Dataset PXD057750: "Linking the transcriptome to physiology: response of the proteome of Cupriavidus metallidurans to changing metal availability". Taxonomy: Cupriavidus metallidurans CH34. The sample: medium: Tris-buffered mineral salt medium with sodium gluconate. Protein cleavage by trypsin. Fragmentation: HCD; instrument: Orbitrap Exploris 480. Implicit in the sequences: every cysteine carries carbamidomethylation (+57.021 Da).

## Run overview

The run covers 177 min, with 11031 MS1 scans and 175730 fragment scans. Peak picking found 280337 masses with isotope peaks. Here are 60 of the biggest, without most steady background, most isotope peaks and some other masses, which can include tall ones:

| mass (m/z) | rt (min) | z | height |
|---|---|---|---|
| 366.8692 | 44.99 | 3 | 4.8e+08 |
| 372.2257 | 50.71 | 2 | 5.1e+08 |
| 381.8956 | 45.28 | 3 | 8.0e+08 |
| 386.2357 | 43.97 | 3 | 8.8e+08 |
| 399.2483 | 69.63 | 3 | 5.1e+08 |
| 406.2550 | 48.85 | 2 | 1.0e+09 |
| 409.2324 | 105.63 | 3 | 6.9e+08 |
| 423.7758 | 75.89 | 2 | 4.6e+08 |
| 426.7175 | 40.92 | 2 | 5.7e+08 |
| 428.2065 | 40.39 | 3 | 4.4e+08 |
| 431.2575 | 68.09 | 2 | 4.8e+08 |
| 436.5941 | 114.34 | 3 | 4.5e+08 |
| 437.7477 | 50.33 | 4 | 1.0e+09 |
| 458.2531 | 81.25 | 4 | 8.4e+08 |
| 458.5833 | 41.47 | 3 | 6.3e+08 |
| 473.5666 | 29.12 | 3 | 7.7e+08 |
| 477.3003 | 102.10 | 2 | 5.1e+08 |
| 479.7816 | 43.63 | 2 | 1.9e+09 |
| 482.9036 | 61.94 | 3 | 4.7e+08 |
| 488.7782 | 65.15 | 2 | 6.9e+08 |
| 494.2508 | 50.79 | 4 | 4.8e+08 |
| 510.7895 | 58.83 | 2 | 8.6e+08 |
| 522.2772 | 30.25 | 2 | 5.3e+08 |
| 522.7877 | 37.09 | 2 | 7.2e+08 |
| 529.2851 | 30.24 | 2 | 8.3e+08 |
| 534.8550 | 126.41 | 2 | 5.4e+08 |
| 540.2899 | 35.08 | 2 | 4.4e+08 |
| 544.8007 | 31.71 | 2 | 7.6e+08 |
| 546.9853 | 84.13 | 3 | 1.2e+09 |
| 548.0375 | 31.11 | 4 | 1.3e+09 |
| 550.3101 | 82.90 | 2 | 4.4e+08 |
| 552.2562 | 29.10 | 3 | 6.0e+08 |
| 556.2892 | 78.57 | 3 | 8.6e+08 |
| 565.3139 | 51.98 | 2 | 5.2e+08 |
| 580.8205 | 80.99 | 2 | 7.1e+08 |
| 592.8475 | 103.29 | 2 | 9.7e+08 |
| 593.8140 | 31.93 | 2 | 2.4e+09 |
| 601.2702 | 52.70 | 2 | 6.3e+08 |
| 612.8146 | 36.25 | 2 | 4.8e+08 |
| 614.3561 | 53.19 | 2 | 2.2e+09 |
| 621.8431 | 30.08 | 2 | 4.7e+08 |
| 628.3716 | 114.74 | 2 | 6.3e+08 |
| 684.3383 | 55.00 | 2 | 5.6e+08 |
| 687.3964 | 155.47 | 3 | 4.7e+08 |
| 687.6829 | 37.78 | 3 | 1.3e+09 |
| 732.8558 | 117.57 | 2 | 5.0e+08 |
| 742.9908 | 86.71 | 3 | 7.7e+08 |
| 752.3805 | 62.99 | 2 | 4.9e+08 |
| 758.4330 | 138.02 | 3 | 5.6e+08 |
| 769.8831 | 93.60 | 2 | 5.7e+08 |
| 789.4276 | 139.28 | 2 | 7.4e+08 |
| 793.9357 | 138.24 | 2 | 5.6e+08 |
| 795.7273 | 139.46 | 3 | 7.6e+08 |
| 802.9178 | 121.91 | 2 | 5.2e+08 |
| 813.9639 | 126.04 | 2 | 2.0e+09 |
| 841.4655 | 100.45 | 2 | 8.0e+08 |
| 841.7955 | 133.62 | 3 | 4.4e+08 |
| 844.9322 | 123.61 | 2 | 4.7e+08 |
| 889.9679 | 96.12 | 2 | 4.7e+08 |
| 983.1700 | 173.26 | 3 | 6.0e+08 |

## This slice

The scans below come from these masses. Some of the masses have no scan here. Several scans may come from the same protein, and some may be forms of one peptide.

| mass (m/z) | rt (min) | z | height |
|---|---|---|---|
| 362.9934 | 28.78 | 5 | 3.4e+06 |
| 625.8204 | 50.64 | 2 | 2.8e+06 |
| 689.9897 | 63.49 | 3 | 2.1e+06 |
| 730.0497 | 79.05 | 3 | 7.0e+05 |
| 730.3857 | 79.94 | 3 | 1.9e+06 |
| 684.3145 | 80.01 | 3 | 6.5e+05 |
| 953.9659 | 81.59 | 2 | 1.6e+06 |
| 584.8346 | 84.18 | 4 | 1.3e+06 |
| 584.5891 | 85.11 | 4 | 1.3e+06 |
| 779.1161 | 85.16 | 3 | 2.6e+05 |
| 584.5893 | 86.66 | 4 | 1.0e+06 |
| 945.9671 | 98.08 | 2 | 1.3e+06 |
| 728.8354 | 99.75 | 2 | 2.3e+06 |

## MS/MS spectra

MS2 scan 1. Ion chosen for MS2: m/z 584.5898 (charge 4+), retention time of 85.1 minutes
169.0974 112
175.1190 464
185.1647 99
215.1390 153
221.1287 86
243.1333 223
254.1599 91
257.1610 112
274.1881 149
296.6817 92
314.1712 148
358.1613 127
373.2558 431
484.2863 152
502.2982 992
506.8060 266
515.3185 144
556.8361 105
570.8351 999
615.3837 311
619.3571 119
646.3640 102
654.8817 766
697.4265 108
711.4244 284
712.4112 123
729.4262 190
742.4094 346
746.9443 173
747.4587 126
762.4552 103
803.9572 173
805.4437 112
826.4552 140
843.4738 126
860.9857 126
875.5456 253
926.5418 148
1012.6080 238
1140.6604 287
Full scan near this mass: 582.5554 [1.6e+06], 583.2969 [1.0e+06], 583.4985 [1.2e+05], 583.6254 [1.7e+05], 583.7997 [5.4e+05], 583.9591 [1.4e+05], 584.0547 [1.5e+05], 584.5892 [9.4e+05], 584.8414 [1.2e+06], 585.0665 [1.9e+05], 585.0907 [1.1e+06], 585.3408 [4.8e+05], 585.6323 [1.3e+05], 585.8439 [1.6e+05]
Annotation:
y(1) +R: 175.1190
y(2) +V: 274.1881
y(3) +V: 373.2558
y(4) +E: 502.2982
y(5) +L: 615.3837
y(6) +N: 729.4262
y(7) +N: 843.4738
b(2) +PR: 254.1599
b(5)²⁺ +PIQ: 296.6817
b(7) +AV: 762.4552
b(8) +I: 875.5456
b(9) +H: 1012.6080
b(9)²⁺: 506.8060
b(10) +Q: 1140.6604
b(10)²⁺: 570.8351
b(11)²⁺ +P: 619.3571
b(12)²⁺ +A: 654.8817
b(13)²⁺ +L: 711.4244
b(14)²⁺ +A: 746.9443
b(15)²⁺ +N: 803.9572
b(16)²⁺ +N: 860.9857
y(2)-NH3: 257.1610
y(4)-H2O: 484.2863
b(6)-NH3: 646.3640
int. PA: 169.0974
int. LE-CO: 215.1390
int. LE: 243.1333
Candidate: PRPIQAVIHQPALANNLEVVR (almost certain)

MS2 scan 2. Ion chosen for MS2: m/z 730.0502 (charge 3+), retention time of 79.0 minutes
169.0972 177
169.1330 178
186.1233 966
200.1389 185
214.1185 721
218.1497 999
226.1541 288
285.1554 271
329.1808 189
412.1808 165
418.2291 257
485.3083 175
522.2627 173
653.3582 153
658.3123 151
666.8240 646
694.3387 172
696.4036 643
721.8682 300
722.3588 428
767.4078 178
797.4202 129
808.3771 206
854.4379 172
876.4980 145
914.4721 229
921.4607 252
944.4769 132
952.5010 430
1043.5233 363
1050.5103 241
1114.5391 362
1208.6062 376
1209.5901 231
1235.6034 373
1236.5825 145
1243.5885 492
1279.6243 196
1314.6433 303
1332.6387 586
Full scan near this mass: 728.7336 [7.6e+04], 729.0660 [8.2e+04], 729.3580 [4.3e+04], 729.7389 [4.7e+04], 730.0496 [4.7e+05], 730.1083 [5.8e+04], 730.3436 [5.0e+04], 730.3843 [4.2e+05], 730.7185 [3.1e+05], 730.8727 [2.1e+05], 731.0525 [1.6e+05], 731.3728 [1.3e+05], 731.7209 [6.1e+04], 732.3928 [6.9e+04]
Annotation:
y(2) +AK: 218.1497
y(5) +GPL: 485.3083
y(7) +PN: 696.4036
y(16)²⁺: 854.4379
y(18)²⁺ +PV: 952.5010
b(2) +NV: 214.1185
b(3) +A: 285.1554
y(2)-H2O: 200.1389
a(2): 186.1233
Candidate: NVAPVDVSRDPLNDPNGPLAK (highly likely)

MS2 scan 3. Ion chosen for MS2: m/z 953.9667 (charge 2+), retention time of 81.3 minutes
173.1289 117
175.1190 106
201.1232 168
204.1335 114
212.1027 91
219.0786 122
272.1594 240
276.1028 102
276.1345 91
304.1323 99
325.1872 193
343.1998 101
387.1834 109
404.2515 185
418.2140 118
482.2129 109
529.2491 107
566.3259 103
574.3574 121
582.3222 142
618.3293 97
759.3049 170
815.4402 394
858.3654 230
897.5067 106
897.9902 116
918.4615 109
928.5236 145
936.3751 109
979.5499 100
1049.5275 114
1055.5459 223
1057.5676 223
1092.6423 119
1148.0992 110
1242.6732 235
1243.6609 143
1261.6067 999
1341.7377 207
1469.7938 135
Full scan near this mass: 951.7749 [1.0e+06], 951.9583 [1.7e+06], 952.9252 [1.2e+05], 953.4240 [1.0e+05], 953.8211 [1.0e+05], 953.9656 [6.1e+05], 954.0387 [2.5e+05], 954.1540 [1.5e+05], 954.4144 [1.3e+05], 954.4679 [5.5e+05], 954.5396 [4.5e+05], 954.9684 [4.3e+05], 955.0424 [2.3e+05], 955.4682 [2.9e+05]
Annotation:
y(2) +GK: 204.1335
y(4) +SL: 404.2515
y(6) +AV: 574.3574
y(10): 1049.5275
y(12) +PD: 1261.6067
b(2) +SL: 201.1232
b(3) +A: 272.1594
b(4) +A: 343.1998
b(4)-H2O: 325.1872
b(6)-H2O: 529.2491
b(7)-CH4SO: 582.3222
a(2): 173.1289
int. AM[+15.9949]G: 276.1028
int. M[+15.9949]GV: 304.1323
Candidate: SLAAM[+15.9949]GVPDSQMEAVSLGK (highly likely)

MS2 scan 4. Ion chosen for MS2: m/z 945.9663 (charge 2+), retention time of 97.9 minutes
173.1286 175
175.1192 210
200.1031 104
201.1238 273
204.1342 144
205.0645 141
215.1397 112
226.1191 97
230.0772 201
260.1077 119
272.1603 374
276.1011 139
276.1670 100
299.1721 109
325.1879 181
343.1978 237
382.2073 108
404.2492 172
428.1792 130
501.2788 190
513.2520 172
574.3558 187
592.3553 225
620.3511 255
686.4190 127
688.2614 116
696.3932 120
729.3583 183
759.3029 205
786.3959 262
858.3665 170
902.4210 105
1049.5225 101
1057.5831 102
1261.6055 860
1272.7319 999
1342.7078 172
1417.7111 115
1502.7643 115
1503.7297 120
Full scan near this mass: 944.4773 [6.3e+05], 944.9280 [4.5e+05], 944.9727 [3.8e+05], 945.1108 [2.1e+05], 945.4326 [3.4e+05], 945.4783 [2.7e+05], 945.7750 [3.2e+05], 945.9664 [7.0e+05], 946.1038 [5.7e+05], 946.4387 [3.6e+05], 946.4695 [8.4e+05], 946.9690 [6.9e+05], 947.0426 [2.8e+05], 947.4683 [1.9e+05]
Relative to scan 3, this peptide measures about 16.00 Da lighter. The peaks in common include that scan's b(2), b(3), b(4), y(2), y(4), y(6), y(10) and y(12).
Annotation:
y(2) +GK: 204.1342
y(4) +SL: 404.2492
y(6) +AV: 574.3558
y(10): 1049.5225
y(12) +PD: 1261.6055
y(14) +GV: 1417.7111
b(2) +SL: 201.1238
b(3) +A: 272.1603
b(4) +A: 343.1978
b(4)-H2O: 325.1879
b(6)-H2O: 513.2520
a(2): 173.1286
int. AMG: 260.1077
int. PDSQ: 428.1792
int. PDSQME: 688.2614
Candidate: SLAAMGVPDSQMEAVSLGK (almost certain)

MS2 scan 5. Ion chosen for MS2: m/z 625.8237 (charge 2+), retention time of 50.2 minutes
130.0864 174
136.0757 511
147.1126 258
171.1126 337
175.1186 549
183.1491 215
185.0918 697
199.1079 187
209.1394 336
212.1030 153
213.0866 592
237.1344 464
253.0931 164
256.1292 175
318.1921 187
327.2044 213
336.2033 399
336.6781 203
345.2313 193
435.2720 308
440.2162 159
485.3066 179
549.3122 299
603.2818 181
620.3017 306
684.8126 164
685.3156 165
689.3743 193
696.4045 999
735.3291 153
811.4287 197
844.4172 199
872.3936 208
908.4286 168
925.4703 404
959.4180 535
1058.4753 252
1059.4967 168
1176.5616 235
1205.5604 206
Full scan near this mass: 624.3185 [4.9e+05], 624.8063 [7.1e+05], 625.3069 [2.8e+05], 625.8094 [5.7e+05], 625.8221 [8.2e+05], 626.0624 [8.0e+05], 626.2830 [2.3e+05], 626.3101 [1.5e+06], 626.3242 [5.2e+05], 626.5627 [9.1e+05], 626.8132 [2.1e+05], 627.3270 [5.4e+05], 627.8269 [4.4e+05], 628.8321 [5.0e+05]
Annotation:
y(1) +K: 147.1126
y(5): 485.3066
y(7) +PN: 696.4045
y(8) +D: 811.4287
y(9) +N: 925.4703
b(2) +DP: 213.0866
b(4) +LN: 440.2162
y(1)-NH3: 130.0864
a(2): 185.0918
Candidate: DPLNDPNGPLAK (almost certain)

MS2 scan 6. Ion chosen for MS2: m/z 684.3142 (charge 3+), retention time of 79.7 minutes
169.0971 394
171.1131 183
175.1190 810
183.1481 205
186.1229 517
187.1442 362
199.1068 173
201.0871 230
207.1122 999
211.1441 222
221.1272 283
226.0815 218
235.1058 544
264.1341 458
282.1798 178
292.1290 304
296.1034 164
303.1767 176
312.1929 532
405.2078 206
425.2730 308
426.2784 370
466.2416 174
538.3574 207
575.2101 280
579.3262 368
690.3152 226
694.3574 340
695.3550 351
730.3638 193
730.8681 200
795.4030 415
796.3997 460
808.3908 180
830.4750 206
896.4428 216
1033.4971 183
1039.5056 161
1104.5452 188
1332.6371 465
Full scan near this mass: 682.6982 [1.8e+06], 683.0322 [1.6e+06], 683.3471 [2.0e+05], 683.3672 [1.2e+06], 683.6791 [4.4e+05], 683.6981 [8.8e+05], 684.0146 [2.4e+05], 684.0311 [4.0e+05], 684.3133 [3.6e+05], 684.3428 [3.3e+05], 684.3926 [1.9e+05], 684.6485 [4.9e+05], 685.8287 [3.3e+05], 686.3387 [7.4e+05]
Annotation:
y(4): 405.2078
y(8): 896.4428
y(9) +H: 1033.4971
y(10) +A: 1104.5452
b(5): 575.2101
y(13)-NH3²⁺: 730.3638
y(13)-NH3²⁺ M+1: 730.8681
Candidate: [-17.0265]-QDYQGMLQAHSQYLGSNK (highly likely)
Likely co-fragmented peptide: TPLIISGQAENQTDLYQR (3+, m/z 683.02): y(1) 175.1190, b(2) 199.1068, y(2) 303.1767, b(3) 312.1929, b(4) 425.2730, y(3) 466.2416, b(5) 538.3574, y(4) 579.3262

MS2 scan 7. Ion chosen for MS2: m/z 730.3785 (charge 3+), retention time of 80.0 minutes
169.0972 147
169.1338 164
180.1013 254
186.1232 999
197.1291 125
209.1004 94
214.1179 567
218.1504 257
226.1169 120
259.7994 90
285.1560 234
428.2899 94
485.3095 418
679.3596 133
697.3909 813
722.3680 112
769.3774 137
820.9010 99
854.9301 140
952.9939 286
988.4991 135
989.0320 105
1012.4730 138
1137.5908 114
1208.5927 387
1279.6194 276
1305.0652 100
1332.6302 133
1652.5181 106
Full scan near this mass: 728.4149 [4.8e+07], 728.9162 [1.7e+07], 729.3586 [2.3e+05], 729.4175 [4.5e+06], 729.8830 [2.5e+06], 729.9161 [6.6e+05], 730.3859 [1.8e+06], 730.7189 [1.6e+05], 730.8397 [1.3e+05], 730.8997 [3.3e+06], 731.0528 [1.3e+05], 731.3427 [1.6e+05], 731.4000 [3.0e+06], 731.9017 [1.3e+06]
Relative to scan 2, this peptide measures about 0.98 Da heavier. The peaks in common include that scan's b(2), b(3), y(2) and y(5). Shifted by that mass, divided by the ion's charge: that scan's y(7) to 697.3909, y(16)²⁺ to 854.9301, y(18)²⁺ to 952.9939.
Annotation:
y(2) +AK: 218.1504
y(4) +PL: 428.2899
y(5) +G: 485.3095
y(7) +PN[+0.9840]: 697.3909
y(16)²⁺: 854.9301
y(18)²⁺ +PV: 952.9939
y(19)²⁺ +A: 988.4991
b(2) +NV: 214.1179
b(3) +A: 285.1560
a(2): 186.1232
int. AP: 169.0972
int. PV-CO: 169.1338
int. PV: 197.1291
Candidate: NVAPVDVSRDPLNDPN[+0.9840]GPLAK (highly likely)

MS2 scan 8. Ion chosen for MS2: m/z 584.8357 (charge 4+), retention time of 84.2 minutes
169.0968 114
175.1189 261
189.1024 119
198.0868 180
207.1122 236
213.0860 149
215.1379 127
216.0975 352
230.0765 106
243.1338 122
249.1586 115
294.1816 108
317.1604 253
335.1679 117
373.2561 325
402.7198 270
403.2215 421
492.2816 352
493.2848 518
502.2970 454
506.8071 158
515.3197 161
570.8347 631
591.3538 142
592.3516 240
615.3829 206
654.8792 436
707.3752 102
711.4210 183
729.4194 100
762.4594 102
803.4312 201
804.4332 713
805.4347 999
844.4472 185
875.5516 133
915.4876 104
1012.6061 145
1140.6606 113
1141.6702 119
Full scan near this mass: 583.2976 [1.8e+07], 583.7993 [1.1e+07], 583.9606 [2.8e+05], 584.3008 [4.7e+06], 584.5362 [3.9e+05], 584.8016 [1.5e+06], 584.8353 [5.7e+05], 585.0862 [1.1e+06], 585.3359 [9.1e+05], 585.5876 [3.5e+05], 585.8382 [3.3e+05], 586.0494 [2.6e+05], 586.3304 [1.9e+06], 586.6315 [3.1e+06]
Relative to scan 1, the neutral mass is about 0.98 Da heavier. The peaks in common include scan 1's b(10)²⁺, b(12)²⁺, b(13)²⁺, y(1), y(3), y(4), y(5) and y(6). Shifted by that mass: scan 1's y(7) to 844.4472.
Annotation:
y(1) +R: 175.1189
y(3) +VV: 373.2561
y(4) +E: 502.2970
y(5) +L: 615.3829
y(6) +N: 729.4194
y(7) +N[+0.9840]: 844.4472
y(8) +A: 915.4876
b(5): 592.3516
b(7) +AV: 762.4594
b(8) +I: 875.5516
b(9) +H: 1012.6061
b(9)²⁺: 506.8071
b(10) +Q: 1140.6606
b(10)²⁺: 570.8347
b(12)²⁺ +PA: 654.8792
b(13)²⁺ +L: 711.4210
b(10) M+1: 1141.6702
Candidate: PRPIQAVIHQPALAN[+0.9840]NLEVVR (highly likely) or PRPIQAVIHQPALANN[+0.9840]LEVVR (less likely)

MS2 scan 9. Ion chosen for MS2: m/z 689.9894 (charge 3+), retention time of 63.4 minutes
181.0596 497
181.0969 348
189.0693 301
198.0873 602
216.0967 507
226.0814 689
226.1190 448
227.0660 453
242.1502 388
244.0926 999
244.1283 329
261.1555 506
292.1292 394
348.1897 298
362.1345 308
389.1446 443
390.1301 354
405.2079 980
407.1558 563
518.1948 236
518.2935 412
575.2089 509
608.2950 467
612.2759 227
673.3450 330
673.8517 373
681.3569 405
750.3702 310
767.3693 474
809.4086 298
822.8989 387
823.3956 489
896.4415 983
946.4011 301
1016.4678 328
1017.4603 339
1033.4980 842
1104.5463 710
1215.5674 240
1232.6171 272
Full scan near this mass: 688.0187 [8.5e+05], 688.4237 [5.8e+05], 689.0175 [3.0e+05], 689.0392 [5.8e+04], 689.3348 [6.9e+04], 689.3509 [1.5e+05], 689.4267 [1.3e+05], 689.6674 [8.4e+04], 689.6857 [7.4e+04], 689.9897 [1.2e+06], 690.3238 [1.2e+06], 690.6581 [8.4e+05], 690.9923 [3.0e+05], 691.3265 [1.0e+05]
Compared with scan 6, this peptide measures about 17.03 Da heavier. The peaks in common include that scan's y(4), y(8), y(9) and y(10).
Annotation:
y(2) +NK: 261.1555
y(3) +S: 348.1897
y(4) +G: 405.2079
y(5) +L: 518.2935
y(6) +Y: 681.3569
y(7) +Q: 809.4086
y(8) +S: 896.4415
y(9) +H: 1033.4980
y(10) +A: 1104.5463
y(11) +Q: 1232.6171
y(12)²⁺ +L: 673.3450
y(14)²⁺ +GM: 767.3693
b(2) +QD: 244.0926
b(3) +Y: 407.1558
y(2)-NH3: 244.1283
y(9)-NH3: 1016.4678
y(11)-NH3: 1215.5674
y(11)-NH3²⁺: 608.2950
y(15)-NH3²⁺: 822.8989
b(2)-H2O: 226.0814
b(2)-NH3: 227.0660
b(3)-H2O: 389.1446
b(3)-NH3: 390.1301
b(4)-NH3: 518.1948
b(5)-NH3: 575.2089
b(8)-H2O: 946.4011
b(9)-H2O: 1017.4603
a(2): 216.0967
int. GM: 189.0693
int. LQ: 242.1502
int. YQ: 292.1292
y(12)²⁺ M+1: 673.8517
y(15)-NH3²⁺ M+1: 823.3956
Candidate: QDYQGMLQAHSQYLGSNK (almost certain)

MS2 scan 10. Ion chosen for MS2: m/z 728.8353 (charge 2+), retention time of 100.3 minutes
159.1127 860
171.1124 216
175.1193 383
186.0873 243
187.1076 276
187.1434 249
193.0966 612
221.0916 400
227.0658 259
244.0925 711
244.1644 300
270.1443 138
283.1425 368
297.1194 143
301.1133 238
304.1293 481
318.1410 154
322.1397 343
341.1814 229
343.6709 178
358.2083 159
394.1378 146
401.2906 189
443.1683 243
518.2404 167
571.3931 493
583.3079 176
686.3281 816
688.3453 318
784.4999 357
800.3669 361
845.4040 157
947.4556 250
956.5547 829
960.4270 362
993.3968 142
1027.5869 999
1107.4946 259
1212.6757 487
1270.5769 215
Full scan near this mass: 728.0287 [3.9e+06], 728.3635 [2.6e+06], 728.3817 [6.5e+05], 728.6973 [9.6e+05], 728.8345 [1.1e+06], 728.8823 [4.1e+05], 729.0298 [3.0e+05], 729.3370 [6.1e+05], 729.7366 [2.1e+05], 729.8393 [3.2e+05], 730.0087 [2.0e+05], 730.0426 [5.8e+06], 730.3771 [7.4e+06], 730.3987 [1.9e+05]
Annotation:
y(5): 583.3079
y(7) +FD: 845.4040
y(8) +D: 960.4270
y(9) +F: 1107.4946
y(10) +Y: 1270.5769
b(2) +SV: 187.1076
a(2): 159.1127
Candidate: SVYFDFDSYSVK (highly likely)

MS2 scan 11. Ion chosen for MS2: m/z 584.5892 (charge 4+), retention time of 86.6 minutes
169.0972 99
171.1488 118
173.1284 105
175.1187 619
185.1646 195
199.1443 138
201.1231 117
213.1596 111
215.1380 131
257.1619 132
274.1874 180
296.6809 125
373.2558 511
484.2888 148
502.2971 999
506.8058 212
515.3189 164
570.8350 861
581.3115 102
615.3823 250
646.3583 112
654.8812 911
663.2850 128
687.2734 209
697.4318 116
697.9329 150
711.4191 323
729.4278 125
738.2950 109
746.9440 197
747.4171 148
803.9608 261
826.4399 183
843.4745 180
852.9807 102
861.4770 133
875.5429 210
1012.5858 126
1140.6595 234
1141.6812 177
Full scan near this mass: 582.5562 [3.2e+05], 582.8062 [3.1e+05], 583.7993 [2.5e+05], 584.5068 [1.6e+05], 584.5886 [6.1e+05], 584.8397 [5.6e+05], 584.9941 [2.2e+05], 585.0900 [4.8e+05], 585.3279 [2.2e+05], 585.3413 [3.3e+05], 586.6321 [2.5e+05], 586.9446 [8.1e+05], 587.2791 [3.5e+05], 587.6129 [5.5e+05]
The same precursor as scan 1, but 2 min later. Shared peaks include that scan's b(15)²⁺, y(1), y(2), y(3), y(4), y(5), y(6) and y(7).
Annotation:
y(1) +R: 175.1187
y(2) +V: 274.1874
y(3) +V: 373.2558
y(4) +E: 502.2971
y(5) +L: 615.3823
y(6) +N: 729.4278
y(7) +N: 843.4745
b(5)²⁺: 296.6809
b(8) +AVI: 875.5429
b(9)²⁺ +H: 506.8058
b(10) +Q: 1140.6595
b(10)²⁺: 570.8350
b(12)²⁺ +PA: 654.8812
b(13)²⁺ +L: 711.4191
b(14)²⁺ +A: 746.9440
b(15)²⁺ +N: 803.9608
y(2)-NH3: 257.1619
y(4)-H2O: 484.2888
y(7)-NH3: 826.4399
b(6)-NH3: 646.3583
int. PA: 169.0972
int. VV-CO: 171.1488
int. VI-CO: 185.1646
int. VV: 199.1443
int. VI: 213.1596
Candidate: PRPIQAVIHQPALANNLEVVR (almost certain)

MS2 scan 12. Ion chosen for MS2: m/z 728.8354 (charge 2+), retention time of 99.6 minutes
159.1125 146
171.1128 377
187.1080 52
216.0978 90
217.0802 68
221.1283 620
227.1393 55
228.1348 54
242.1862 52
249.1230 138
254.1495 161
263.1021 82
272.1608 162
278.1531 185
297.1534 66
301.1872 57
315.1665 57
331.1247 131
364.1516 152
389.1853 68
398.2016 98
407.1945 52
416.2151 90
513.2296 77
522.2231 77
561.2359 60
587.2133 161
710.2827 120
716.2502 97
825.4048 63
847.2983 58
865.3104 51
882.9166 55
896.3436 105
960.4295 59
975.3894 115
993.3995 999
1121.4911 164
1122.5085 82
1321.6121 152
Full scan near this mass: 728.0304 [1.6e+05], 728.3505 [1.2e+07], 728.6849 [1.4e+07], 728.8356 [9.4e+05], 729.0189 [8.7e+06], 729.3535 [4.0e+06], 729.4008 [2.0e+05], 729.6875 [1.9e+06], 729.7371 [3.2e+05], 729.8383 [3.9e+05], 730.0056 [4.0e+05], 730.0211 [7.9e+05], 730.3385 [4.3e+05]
Annotation:
y(8): 960.4295
b(2) +SV: 187.1080
a(2): 159.1125
Candidate: SVYFDFDSYSVK (about even)
Likely co-fragmented peptide: GITFDTGGISLKPGEGMDEMK (3+, m/z 728.35): b(2) 171.1128, b(3) 272.1608, y(2) 278.1531, y(3) 407.1945, y(4) 522.2231, y(6) 710.2827, y(8) 896.3436, y(9) 993.3995, y(10) 1121.4911, y(12) 1321.6121

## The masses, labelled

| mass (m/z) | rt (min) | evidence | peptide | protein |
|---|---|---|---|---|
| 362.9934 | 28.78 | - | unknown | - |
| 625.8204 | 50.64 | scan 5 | DPLNDPNGPLAK | pal |
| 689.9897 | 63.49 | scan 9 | QDYQGMLQAHSQYLGSNK | pal |
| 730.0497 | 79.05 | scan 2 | NVAPVDVSRDPLNDPNGPLAK | pal |
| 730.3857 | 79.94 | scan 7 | NVAPVDVSRDPLNDPN[+0.9840]GPLAK | pal |
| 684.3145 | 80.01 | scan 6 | [-17.0265]-QDYQGMLQAHSQYLGSNK | pal |
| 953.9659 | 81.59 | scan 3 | SLAAM[+15.9949]GVPDSQMEAVSLGK | pal |
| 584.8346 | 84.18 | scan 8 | PRPIQAVIHQPALAN[+0.9840]NLEVVR (site uncertain) | alr |
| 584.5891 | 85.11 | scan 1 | PRPIQAVIHQPALANNLEVVR | alr |
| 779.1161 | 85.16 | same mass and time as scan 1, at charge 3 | PRPIQAVIHQPALANNLEVVR | alr |
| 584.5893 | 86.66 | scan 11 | PRPIQAVIHQPALANNLEVVR | alr |
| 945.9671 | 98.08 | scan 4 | SLAAMGVPDSQMEAVSLGK | pal |
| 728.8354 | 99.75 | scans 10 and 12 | SVYFDFDSYSVK | pal |

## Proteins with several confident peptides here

- Scans 2, 3, 4, 5, 6, 7, 9 and 10: 5 peptides of Peptidoglycan-associated lipoprotein (pal, Q1LJX9). These scans cover residues 44-64, 66-95 and 128-146 of its 169 residues. Scan 12 may belong here too.